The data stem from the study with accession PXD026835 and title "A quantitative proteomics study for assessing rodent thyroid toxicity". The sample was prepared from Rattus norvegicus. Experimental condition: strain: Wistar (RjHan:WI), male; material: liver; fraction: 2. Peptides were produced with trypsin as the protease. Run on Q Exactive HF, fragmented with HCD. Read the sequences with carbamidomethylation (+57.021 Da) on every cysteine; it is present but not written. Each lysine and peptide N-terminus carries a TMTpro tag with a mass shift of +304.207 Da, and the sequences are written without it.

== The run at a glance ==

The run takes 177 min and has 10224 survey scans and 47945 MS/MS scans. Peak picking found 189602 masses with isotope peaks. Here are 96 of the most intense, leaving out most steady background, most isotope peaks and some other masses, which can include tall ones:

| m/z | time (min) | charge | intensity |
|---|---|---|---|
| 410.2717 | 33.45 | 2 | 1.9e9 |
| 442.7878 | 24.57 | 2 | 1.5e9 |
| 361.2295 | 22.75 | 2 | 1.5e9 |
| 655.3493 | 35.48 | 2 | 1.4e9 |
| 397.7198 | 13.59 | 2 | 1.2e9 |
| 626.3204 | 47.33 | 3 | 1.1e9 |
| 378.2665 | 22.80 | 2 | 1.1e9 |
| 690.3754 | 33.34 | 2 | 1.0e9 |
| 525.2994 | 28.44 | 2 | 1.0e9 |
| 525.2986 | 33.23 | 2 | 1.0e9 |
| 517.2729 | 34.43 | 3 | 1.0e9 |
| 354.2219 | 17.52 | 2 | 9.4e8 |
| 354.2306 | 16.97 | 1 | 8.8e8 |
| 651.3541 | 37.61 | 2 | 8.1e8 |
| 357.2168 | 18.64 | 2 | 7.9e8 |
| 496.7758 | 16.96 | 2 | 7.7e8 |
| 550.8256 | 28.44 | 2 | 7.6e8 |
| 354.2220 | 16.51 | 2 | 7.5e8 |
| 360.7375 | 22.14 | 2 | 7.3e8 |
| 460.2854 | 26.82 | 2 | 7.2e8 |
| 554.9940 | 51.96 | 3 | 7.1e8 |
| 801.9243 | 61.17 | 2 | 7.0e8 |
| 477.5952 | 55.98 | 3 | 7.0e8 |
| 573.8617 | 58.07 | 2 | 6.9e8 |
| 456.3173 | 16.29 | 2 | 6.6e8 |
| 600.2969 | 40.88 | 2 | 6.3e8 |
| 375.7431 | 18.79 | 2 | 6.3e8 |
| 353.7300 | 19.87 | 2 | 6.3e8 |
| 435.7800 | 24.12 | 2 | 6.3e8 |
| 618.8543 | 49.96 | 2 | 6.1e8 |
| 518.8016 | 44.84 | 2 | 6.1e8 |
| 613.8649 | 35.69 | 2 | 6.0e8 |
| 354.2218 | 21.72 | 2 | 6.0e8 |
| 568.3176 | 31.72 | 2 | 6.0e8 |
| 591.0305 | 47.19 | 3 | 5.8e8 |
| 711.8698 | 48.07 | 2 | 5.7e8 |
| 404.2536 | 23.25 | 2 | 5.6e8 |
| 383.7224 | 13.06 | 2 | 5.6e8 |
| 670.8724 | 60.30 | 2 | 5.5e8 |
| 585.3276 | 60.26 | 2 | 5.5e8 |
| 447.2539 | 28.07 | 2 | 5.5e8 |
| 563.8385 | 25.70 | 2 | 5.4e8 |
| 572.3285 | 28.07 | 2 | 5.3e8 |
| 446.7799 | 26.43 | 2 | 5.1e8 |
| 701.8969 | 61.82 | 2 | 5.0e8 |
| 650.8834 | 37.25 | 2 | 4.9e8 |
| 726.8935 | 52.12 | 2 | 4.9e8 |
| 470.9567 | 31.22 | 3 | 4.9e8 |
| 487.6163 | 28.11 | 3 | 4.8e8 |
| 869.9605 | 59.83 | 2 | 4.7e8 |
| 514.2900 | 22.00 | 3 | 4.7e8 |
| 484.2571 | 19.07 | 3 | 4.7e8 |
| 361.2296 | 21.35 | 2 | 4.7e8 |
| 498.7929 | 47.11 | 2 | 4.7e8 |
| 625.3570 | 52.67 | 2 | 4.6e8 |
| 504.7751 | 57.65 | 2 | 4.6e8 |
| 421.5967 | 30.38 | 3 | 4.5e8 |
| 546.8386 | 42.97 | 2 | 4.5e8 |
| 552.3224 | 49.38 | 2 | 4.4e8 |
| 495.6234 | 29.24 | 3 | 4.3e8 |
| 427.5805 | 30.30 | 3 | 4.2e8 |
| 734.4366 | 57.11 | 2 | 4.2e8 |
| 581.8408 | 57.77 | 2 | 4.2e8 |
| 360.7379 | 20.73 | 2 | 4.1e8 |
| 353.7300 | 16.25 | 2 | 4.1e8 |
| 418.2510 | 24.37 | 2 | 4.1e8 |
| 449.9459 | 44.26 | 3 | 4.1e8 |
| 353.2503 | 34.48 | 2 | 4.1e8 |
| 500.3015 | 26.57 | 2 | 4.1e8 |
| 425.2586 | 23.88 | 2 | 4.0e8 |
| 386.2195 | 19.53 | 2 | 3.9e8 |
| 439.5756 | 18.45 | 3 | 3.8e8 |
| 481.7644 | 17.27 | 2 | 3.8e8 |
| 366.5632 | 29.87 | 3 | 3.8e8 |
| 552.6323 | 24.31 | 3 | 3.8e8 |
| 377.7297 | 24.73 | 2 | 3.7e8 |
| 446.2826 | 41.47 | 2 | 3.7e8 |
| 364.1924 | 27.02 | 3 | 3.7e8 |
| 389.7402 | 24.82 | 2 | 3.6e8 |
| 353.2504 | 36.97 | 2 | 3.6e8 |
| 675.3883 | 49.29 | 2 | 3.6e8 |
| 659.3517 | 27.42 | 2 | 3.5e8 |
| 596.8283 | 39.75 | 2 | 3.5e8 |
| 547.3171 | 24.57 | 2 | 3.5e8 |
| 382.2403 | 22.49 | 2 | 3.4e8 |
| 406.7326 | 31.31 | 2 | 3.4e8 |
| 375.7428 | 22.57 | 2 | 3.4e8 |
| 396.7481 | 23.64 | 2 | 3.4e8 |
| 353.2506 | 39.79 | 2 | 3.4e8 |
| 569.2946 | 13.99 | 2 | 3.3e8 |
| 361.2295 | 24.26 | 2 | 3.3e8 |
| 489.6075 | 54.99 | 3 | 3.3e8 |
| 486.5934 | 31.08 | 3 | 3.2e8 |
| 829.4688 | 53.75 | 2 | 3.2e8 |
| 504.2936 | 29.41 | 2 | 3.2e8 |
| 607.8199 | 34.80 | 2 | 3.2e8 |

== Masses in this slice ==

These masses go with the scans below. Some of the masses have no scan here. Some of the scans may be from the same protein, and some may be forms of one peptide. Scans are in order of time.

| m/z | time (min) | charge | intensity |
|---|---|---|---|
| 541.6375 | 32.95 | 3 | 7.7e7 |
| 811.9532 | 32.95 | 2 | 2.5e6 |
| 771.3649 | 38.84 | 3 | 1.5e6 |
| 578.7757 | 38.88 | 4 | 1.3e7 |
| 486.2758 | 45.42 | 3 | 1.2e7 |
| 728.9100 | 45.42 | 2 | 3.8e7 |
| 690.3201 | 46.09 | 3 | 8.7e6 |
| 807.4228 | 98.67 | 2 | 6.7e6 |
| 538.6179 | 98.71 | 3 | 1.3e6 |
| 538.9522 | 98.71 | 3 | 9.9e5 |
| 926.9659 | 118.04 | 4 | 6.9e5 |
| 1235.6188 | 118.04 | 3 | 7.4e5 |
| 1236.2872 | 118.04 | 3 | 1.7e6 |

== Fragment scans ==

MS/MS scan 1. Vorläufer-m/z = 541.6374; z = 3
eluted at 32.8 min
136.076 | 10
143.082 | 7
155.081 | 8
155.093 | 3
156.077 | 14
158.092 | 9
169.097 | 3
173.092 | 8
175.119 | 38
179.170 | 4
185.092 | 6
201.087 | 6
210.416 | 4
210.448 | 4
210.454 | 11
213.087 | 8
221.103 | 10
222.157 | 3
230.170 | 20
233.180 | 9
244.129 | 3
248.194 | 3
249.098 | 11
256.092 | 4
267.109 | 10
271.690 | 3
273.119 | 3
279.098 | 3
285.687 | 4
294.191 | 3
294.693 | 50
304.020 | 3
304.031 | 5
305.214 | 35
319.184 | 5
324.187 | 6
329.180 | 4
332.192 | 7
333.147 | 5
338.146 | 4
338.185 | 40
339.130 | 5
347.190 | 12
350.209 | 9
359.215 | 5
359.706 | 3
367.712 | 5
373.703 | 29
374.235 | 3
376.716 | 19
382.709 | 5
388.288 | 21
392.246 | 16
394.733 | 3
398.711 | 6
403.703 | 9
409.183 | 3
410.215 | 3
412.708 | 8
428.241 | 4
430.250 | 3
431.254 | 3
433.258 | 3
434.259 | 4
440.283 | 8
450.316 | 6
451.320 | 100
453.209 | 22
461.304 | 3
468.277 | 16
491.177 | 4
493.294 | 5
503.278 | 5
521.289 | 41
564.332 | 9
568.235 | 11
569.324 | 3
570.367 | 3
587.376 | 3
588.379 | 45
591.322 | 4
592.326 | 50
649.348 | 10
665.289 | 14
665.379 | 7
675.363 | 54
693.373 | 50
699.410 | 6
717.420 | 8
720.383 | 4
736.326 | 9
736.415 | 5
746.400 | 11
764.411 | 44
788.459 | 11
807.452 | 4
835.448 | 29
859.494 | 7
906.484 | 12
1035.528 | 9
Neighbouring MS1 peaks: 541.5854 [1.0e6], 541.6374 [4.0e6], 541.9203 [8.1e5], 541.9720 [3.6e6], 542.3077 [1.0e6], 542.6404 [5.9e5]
Top hit: SEATAAAEHK, probability 0.99
Protein: Phosphoenolpyruvate carboxykinase, cytosolic [GTP] (Pck1, P07379)
Peaks accounted for: 143.082 [AA internal]; 155.081 [AT-H2O internal]; 173.092 [AT internal]; 201.087 [EA internal]; 244.129 [ATA internal]; 249.098 [EH-H2O internal]; 267.109 [EH internal]; 294.693 [y2^2]; 305.214 [tag ion]; 338.146 [AEH internal]; 350.209 [y3-H2O^2]; 359.215 [y3^2]; 392.246 [b1]; 394.733 [y4^2]; 409.183 [AAEH internal]; 430.250 [y5^2]; 451.320 [y1]; 493.294 [a2]; 503.278 [b2-H2O]; 521.289 [b2]; 564.332 [a3]; 570.367 [y2-H2O]; 588.379 [y2]; 592.326 [b3]; 665.379 [a4]; 675.363 [b4-H2O]; 693.373 [b4]; 699.410 [y3-H2O]; 717.420 [y3]; 736.415 [a5]; 746.400 [b5-H2O]; 764.411 [b5]; 788.459 [y4]; 807.452 [a6]; 835.448 [b6]; 859.494 [y5]; 906.484 [b7]; 1035.528 [b8]

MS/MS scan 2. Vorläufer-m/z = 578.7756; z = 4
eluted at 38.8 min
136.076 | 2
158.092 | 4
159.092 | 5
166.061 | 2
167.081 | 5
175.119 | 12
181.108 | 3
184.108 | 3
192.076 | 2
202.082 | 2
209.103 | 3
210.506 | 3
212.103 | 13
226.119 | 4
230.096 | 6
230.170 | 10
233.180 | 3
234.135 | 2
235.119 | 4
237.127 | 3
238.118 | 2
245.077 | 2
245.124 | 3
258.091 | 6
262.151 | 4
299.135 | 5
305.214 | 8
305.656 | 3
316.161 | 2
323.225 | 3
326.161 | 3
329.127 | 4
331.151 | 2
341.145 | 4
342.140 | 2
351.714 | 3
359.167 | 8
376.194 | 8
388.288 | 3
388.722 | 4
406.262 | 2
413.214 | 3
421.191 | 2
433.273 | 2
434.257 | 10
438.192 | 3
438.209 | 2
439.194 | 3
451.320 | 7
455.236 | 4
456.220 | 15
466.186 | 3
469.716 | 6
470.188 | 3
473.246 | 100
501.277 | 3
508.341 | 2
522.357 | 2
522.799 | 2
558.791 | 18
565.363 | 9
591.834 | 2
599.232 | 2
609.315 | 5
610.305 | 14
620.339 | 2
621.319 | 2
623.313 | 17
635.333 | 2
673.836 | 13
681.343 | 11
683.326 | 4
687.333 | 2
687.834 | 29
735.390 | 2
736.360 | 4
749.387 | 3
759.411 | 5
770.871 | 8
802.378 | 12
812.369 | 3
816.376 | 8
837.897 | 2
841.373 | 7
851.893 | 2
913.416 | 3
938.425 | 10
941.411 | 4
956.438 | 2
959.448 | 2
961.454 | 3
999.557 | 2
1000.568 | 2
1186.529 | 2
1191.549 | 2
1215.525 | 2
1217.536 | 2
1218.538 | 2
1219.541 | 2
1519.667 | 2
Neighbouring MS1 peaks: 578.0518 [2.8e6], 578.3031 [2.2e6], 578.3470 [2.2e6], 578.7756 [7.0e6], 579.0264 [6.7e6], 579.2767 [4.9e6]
Top hit: EWRPQDEEPCAHPNSR, probability 0.99
Protein: Phosphoenolpyruvate carboxykinase, cytosolic [GTP] (Pck1, P07379)
Peaks accounted for: 158.092 [y1-NH3]; 159.092 [W immonium]; 175.119 [y1]; 181.108 [AH-CO internal]; 184.108 [PN-CO internal]; 202.082 [NS internal]; 209.103 [AH internal]; 212.103 [PN internal]; 226.119 [PQ internal]; 230.096 [PC-CO internal]; 235.119 [HP internal]; 237.127 [y4^2]; 245.077 [DE internal]; 245.124 [y2-NH3]; 258.091 [PC internal]; 262.151 [y2]; 299.135 [PNS internal]; 305.214 [tag ion]; 305.656 [y5^2]; 329.127 [PCA internal]; 341.145 [PQD internal]; 359.167 [y3-NH3]; 376.194 [y3]; 388.722 [b3^2]; 406.262 [a1]; 421.191 [y7^2]; 434.257 [b1]; 455.236 [y4-H2O]; 456.220 [y4-NH3]; 466.186 [PCAH internal]; 469.716 [y8^2]; 470.188 [PQDE internal]; 473.246 [y4]; 501.277 [b5^2]; 558.791 [b6^2]; 599.232 [PQDEE internal]; 610.305 [y5]; 620.339 [b2]; 623.313 [b7^2]; 681.343 [y6]; 687.834 [b8^2]; 736.360 [b9^2]; 759.411 [b3-NH3]; 816.376 [b10^2]; 841.373 [y7]; 851.893 [b11^2]; 938.425 [y8]

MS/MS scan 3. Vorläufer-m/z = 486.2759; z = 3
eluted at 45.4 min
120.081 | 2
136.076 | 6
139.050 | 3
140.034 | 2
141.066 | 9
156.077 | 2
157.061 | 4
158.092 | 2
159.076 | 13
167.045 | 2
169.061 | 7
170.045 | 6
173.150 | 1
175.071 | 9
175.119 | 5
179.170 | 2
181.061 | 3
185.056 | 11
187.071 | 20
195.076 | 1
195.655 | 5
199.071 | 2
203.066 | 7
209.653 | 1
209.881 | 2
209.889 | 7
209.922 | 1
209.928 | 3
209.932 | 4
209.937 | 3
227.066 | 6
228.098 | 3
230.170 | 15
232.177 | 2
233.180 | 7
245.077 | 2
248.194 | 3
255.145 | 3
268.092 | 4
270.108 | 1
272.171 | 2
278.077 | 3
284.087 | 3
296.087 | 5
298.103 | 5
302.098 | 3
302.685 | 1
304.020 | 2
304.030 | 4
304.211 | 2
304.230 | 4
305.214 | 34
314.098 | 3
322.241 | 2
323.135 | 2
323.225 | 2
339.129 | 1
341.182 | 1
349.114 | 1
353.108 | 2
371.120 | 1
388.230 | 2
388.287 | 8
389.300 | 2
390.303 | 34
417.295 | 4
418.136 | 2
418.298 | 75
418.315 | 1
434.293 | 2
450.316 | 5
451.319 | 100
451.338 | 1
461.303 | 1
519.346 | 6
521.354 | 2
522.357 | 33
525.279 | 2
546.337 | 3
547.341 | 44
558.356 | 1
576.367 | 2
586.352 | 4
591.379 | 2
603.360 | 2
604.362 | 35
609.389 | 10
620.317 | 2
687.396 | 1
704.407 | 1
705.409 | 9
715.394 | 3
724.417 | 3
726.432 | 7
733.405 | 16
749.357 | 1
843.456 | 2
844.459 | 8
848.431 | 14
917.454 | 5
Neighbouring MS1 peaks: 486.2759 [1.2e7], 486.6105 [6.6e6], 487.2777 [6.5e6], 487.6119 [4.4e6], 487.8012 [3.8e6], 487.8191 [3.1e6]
Top hit: IEGEDSAK, probability 0.99
Protein: Phosphoenolpyruvate carboxykinase, cytosolic [GTP] (Pck1, P07379)
Peaks accounted for: 141.066 [SA-H2O internal]; 159.076 [SA internal]; 169.061 [EG-H2O internal]; 175.071 [DS-CO internal]; 185.056 [DS-H2O internal]; 187.071 [EG internal]; 203.066 [DS internal]; 227.066 [ED-H2O internal]; 245.077 [ED internal]; 284.087 [GED-H2O internal]; 302.098 [GED internal]; 305.214 [tag ion]; 390.303 [a1]; 418.298 [b1]; 434.293 [y1-NH3]; 451.319 [y1]; 519.346 [a2]; 522.357 [y2]; 547.341 [b2]; 576.367 [a3]; 586.352 [b3-H2O]; 591.379 [y3-H2O]; 604.362 [b3]; 609.389 [y3]; 705.409 [a4]; 715.394 [b4-H2O]; 724.417 [y4]; 733.405 [b4]; 848.431 [b5]; 917.454 [b6-H2O]

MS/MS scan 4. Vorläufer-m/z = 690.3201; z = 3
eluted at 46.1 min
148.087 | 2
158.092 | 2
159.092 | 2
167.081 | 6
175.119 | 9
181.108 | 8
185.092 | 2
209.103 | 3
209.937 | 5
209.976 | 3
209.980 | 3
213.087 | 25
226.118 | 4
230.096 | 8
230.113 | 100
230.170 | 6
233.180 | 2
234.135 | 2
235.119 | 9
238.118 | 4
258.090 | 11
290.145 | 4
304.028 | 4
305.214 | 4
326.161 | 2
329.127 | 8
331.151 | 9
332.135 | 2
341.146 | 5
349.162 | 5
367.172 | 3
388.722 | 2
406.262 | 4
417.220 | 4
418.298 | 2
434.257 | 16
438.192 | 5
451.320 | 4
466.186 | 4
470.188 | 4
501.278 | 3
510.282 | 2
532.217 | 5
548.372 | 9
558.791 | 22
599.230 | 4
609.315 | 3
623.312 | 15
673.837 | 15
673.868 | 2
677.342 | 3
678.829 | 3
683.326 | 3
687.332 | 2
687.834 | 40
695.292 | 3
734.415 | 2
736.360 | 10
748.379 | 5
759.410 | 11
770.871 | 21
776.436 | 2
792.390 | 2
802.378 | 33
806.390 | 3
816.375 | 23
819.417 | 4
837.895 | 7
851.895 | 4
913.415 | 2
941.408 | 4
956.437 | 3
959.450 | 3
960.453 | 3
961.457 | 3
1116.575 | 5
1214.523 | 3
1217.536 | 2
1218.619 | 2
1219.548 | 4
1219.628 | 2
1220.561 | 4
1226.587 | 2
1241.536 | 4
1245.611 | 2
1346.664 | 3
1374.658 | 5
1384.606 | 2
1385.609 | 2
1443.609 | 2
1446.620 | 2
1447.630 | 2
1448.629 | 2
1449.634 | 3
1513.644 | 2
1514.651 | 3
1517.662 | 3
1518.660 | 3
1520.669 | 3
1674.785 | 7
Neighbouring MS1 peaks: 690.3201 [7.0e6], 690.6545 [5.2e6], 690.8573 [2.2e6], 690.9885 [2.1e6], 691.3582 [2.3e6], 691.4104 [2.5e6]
Relative to scan 2, this peptide measures about 243.13 Da lighter. Shared peaks include that scan's b3^2, b5^2, b6^2, b7^2, b8^2, b9^2, b10^2 and b11^2. Moved by the same mass: that scan's y4 to 230.113 (y2 here), y5 to 367.172 (y3 here), y8 to 695.292 (y6 here).
Top hit: EWRPQDEEPCAHPN, probability 0.99
Protein: Phosphoenolpyruvate carboxykinase, cytosolic [GTP] (Pck1, P07379)
Peaks accounted for: 159.092 [W immonium]; 181.108 [AH-CO internal]; 209.103 [AH internal]; 213.087 [y2-NH3]; 226.118 [PQ internal]; 230.096 [PC-CO internal]; 230.113 [y2]; 235.119 [HP internal]; 258.090 [PC internal]; 305.214 [tag ion]; 329.127 [PCA internal]; 341.146 [PQD internal]; 349.162 [y3-H2O]; 367.172 [y3]; 388.722 [b3^2]; 406.262 [a1]; 434.257 [b1]; 466.186 [PCAH internal]; 470.188 [PQDE internal]; 501.278 [b5^2]; 558.791 [b6^2]; 599.230 [PQDEE internal]; 623.312 [b7^2]; 678.829 [b8-H2O^2]; 687.834 [b8^2]; 695.292 [y6]; 736.360 [b9^2]; 759.410 [b3-NH3]; 776.436 [b3]; 816.375 [b10^2]; 851.895 [b11^2]; 1116.575 [b6]; 1245.611 [b7]; 1346.664 [a8]; 1374.658 [b8]

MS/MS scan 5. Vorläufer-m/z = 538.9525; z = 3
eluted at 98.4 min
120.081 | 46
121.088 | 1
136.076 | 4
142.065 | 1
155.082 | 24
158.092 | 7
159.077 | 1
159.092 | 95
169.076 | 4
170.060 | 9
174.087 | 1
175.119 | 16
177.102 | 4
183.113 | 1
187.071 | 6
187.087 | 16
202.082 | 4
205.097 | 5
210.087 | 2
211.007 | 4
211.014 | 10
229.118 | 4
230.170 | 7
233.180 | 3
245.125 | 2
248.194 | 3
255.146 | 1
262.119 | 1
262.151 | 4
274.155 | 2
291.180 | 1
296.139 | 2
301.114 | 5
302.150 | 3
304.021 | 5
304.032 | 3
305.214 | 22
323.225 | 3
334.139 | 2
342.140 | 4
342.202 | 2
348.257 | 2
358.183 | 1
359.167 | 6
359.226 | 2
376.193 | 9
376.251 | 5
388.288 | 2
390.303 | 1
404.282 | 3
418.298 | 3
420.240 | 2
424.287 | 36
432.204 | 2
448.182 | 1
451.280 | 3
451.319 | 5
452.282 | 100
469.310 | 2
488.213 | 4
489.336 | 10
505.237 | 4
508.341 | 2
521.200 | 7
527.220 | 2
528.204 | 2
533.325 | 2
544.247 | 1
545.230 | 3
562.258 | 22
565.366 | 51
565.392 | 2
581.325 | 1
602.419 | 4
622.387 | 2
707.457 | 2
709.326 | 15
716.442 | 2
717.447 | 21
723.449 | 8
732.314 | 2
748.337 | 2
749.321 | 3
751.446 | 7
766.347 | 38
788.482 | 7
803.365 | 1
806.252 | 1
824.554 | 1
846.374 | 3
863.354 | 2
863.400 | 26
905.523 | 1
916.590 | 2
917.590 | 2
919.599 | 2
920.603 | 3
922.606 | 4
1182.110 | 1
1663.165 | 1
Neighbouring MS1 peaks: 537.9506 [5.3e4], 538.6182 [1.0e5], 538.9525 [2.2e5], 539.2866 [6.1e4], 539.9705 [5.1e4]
Top hit: FLWPGFGENSR picked at isotope +1, probability 0.99
Protein: Phosphoenolpyruvate carboxykinase, cytosolic [GTP] (Pck1, P07379)
Peaks accounted for: 120.081 [F immonium]; 155.082 [PG internal]; 158.092 [y1-NH3]; 159.077 [GE-CO internal]; 159.092 [W immonium]; 174.087 [NS-CO internal]; 175.119 [y1]; 177.102 [GF-CO internal]; 187.071 [GE internal]; 202.082 [NS internal]; 205.097 [GF internal]; 245.125 [y2-NH3]; 262.119 [GFG internal]; 262.151 [y2]; 301.114 [GEN internal]; 302.150 [PGF internal]; 305.214 [tag ion]; 334.139 [FGE internal]; 358.183 [y3-H2O]; 359.167 [y3-NH3]; 376.193 [y3]; 424.287 [a1]; 432.204 [y8^2]; 448.182 [FGEN internal]; 452.282 [b1]; 488.213 [y4-NH3]; 505.237 [y4]; 544.247 [y5-H2O]; 545.230 [y5-NH3]; 562.258 [y5]; 565.366 [b2]; 709.326 [y6]; 723.449 [a3]; 748.337 [y7-H2O]; 749.321 [y7-NH3]; 751.446 [b3]; 766.347 [y7]; 846.374 [y8-NH3]; 863.400 [y8]; 905.523 [b5]

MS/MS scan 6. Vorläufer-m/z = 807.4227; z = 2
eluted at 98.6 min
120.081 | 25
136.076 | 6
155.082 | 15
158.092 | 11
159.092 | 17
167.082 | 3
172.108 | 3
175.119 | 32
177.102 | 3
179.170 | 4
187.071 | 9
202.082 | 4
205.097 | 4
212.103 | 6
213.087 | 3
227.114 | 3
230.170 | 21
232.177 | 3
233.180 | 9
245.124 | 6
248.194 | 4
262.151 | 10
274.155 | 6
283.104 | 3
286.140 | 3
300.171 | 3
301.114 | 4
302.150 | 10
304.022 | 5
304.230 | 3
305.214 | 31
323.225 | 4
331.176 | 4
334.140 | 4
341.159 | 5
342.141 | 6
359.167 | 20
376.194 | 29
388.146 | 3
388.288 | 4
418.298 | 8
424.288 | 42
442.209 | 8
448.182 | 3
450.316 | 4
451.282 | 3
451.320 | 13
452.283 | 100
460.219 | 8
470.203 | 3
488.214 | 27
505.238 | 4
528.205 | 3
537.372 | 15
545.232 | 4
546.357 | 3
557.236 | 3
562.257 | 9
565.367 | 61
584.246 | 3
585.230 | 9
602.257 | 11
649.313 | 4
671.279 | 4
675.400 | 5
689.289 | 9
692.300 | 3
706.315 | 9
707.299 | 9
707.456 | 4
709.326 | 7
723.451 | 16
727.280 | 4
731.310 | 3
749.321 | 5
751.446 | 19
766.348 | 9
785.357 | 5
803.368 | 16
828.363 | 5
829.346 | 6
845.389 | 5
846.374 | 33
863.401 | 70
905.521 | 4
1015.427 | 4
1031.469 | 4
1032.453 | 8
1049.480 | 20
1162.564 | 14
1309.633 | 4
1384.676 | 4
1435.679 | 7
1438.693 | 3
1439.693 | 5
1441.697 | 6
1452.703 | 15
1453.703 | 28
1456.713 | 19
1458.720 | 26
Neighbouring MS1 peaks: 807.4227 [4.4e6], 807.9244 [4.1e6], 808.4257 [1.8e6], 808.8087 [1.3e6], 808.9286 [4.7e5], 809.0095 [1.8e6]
Top hit: FLWPGFGENSR, probability 0.99
Protein: Phosphoenolpyruvate carboxykinase, cytosolic [GTP] (Pck1, P07379)
Peaks accounted for: 120.081 [F immonium]; 155.082 [PG internal]; 158.092 [y1-NH3]; 159.092 [W immonium]; 175.119 [y1]; 177.102 [GF-CO internal]; 187.071 [GE internal]; 202.082 [NS internal]; 205.097 [GF internal]; 245.124 [y2-NH3]; 262.151 [y2]; 283.104 [GEN-H2O internal]; 300.171 [LW internal]; 301.114 [GEN internal]; 302.150 [PGF internal]; 305.214 [tag ion]; 334.140 [FGE internal]; 341.159 [WPG internal]; 359.167 [y3-NH3]; 376.194 [y3]; 388.146 [GENS internal]; 424.288 [a1]; 448.182 [FGEN internal]; 452.283 [b1]; 488.214 [y4-NH3]; 505.238 [y4]; 537.372 [a2]; 545.232 [y5-NH3]; 562.257 [y5]; 565.367 [b2]; 602.257 [PGFGEN internal]; 692.300 [y6-NH3]; 709.326 [y6]; 723.451 [a3]; 749.321 [y7-NH3]; 751.446 [b3]; 766.348 [y7]; 845.389 [y8-H2O]; 846.374 [y8-NH3]; 863.401 [y8]; 905.521 [b5]; 1031.469 [y9-H2O]; 1032.453 [y9-NH3]; 1049.480 [y9]; 1162.564 [y10]

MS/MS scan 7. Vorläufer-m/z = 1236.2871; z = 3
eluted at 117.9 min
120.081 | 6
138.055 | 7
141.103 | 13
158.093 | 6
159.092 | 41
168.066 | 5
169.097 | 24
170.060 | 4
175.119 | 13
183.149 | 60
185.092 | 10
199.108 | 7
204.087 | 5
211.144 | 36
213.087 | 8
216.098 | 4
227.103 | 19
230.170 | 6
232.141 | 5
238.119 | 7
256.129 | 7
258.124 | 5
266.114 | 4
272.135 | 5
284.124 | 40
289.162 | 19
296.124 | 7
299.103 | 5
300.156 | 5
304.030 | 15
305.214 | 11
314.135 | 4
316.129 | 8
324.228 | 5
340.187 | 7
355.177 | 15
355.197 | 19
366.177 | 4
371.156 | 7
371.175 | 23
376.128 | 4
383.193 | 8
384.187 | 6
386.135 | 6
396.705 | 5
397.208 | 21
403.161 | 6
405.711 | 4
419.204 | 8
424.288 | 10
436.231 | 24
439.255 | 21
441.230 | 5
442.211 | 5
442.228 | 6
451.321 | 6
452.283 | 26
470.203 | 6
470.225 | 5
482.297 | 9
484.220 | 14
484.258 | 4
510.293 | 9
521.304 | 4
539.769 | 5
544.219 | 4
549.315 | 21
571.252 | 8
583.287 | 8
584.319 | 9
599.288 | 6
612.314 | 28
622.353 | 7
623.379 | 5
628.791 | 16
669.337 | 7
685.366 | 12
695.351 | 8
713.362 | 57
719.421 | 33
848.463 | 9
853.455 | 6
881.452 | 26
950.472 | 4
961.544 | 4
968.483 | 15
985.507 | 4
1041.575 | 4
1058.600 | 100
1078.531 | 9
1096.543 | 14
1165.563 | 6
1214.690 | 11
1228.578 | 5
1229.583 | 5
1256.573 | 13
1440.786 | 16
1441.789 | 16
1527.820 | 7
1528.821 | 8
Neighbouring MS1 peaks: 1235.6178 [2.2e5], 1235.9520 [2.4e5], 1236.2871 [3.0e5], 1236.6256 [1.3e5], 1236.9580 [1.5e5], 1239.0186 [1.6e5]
Top hit: FCTPASQCPIIDPAWESPEGVPIEGIIFGGR picked at isotope +2, probability 0.99
Protein: Phosphoenolpyruvate carboxykinase, cytosolic [GTP] (Pck1, P07379)
Peaks accounted for: 120.081 [F immonium]; 141.103 [PA-CO internal]; 158.093 [y1-NH3]; 159.092 [W immonium]; 169.097 [PA internal]; 175.119 [y1]; 183.149 [PI-CO internal]; 185.092 [SP internal]; 199.108 [TP internal]; 211.144 [PI internal]; 213.087 [DP internal]; 216.098 [SQ internal]; 227.103 [PE internal]; 232.141 [y2]; 238.119 [PAS-H2O internal]; 256.129 [PAS internal]; 258.124 [AW internal]; 272.135 [y3-NH3]; 284.124 [DPA internal]; 289.162 [y3]; 296.124 [ESP-H2O internal]; 300.156 [IEG internal]; 305.214 [tag ion]; 314.135 [ESP internal]; 316.129 [WE internal]; 324.228 [PII internal]; 340.187 [PIE internal]; 355.177 [PAW internal]; 371.156 [SPEG internal]; 371.175 [CPI internal]; 376.128 [SQC internal]; 383.193 [PEGV internal]; 384.187 [PASQ internal]; 397.208 [IDPA internal]; 403.161 [WES internal]; 419.204 [y4-NH3]; 424.288 [a1]; 436.231 [y4]; 439.255 [PIID internal]; 452.283 [b1]; 470.203 [DPAW internal]; 484.220 [PAWE internal]; 484.258 [CPII internal]; 510.293 [PIEGI internal]; 544.219 [PASQC internal]; 549.315 [y5]; 571.252 [PAWES internal]; 584.319 [a2]; 612.314 [b2]; 623.379 [PIEGII internal]; 685.366 [a3]; 695.351 [b3-H2O]; 713.362 [b3]; 719.421 [y7]; 848.463 [y8]; 853.455 [a5]; 881.452 [b5]; 950.472 [b6-H2O]; 961.544 [y9]; 968.483 [b6]; 1041.575 [y10-NH3]; 1058.600 [y10]; 1078.531 [b7-H2O]; 1096.543 [b7]; 1214.690 [y12]; 1228.578 [a8]; 1229.583 [a8 M+1]; 1256.573 [b8]; 1440.786 [y14]; 1441.789 [y14 M+1]; 1527.820 [y15]; 1528.821 [y15 M+1]

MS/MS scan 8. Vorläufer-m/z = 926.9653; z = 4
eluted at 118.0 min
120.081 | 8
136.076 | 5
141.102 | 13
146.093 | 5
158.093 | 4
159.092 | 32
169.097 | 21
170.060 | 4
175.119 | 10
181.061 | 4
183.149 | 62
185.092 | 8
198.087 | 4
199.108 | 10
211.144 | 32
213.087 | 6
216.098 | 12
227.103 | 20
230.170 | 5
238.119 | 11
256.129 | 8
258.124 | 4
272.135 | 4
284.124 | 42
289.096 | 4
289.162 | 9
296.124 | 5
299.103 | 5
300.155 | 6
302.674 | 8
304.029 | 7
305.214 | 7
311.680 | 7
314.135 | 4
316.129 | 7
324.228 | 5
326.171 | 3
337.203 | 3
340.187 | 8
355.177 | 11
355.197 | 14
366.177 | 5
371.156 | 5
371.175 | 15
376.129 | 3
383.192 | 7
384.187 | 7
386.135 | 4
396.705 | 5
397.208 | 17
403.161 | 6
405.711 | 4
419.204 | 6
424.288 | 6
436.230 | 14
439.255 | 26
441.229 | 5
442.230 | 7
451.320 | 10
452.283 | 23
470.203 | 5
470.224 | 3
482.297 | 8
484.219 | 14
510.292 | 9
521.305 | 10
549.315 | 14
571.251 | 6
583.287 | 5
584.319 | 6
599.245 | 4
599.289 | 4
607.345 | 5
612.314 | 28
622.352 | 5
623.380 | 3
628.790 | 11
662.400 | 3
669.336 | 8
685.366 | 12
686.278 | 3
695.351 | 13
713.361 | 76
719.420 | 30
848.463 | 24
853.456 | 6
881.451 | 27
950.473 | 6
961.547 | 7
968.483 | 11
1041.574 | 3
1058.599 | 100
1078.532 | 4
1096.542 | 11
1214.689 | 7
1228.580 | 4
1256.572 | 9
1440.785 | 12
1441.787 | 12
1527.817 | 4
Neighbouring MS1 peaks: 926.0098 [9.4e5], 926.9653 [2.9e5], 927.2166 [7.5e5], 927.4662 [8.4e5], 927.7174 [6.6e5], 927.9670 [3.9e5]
Top hit: FCTPASQCPIIDPAWESPEGVPIEGIIFGGR, probability 0.99
Protein: Phosphoenolpyruvate carboxykinase, cytosolic [GTP] (Pck1, P07379)
Peaks accounted for: 120.081 [F immonium]; 141.102 [PA-CO internal]; 158.093 [y1-NH3]; 159.092 [W immonium]; 169.097 [PA internal]; 175.119 [y1]; 183.149 [PI-CO internal]; 185.092 [SP internal]; 198.087 [SQ-H2O internal]; 199.108 [TP internal]; 211.144 [PI internal]; 213.087 [DP internal]; 216.098 [SQ internal]; 227.103 [PE internal]; 238.119 [PAS-H2O internal]; 256.129 [PAS internal]; 258.124 [AW internal]; 272.135 [y3-NH3]; 284.124 [DPA internal]; 289.096 [QC internal]; 289.162 [y3]; 296.124 [ESP-H2O internal]; 300.155 [IEG internal]; 305.214 [tag ion]; 314.135 [ESP internal]; 316.129 [WE internal]; 324.228 [PII internal]; 326.171 [IDP internal]; 340.187 [PIE internal]; 355.177 [PAW internal]; 371.156 [SPEG internal]; 371.175 [CPI internal]; 376.129 [SQC internal]; 383.192 [PEGV internal]; 384.187 [PASQ internal]; 397.208 [IDPA internal]; 403.161 [WES internal]; 419.204 [y4-NH3]; 424.288 [a1]; 436.230 [y4]; 439.255 [PIID internal]; 452.283 [b1]; 470.203 [DPAW internal]; 484.219 [PAWE internal]; 510.292 [PIEGI internal]; 549.315 [y5]; 571.251 [PAWES internal]; 584.319 [a2]; 607.345 [PIIDPA internal]; 612.314 [b2]; 623.380 [PIEGII internal]; 662.400 [y6]; 685.366 [a3]; 695.351 [b3-H2O]; 713.361 [b3]; 719.420 [y7]; 848.463 [y8]; 853.456 [a5]; 881.451 [b5]; 950.473 [b6-H2O]; 961.547 [y9]; 968.483 [b6]; 1041.574 [y10-NH3]; 1058.599 [y10]; 1078.532 [b7-H2O]; 1096.542 [b7]; 1214.689 [y12]; 1228.580 [a8]; 1256.572 [b8]; 1440.785 [y14]; 1441.787 [y14 M+1]; 1527.817 [y15]

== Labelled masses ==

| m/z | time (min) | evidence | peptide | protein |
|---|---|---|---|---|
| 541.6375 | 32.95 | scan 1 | SEATAAAEHK | Pck1 |
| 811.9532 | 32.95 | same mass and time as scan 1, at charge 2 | SEATAAAEHK | Pck1 |
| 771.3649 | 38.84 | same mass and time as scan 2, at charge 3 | EWRPQDEEPCAHPNSR | Pck1 |
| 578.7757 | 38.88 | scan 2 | EWRPQDEEPCAHPNSR | Pck1 |
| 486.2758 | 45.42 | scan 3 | IEGEDSAK | Pck1 |
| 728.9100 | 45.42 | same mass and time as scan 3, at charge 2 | IEGEDSAK | Pck1 |
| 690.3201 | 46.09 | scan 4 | EWRPQDEEPCAHPN | Pck1 |
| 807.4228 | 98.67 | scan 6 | FLWPGFGENSR | Pck1 |
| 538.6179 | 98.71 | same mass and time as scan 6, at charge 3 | FLWPGFGENSR | Pck1 |
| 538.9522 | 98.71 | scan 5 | FLWPGFGENSR picked at isotope +1 | Pck1 |
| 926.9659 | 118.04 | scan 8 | FCTPASQCPIIDPAWESPEGVPIEGIIFGGR | Pck1 |
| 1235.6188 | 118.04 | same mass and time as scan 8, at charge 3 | FCTPASQCPIIDPAWESPEGVPIEGIIFGGR | Pck1 |
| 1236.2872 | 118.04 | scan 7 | FCTPASQCPIIDPAWESPEGVPIEGIIFGGR picked at isotope +2 | Pck1 |

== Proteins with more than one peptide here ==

- Scans 1, 2, 3, 4, 5, 6, 7 and 8: 6 peptides of Phosphoenolpyruvate carboxykinase, cytosolic [GTP] (Pck1, P07379). These scans cover residues 390-436, 462-471, 525-535 and 544-551 of its 622 residues.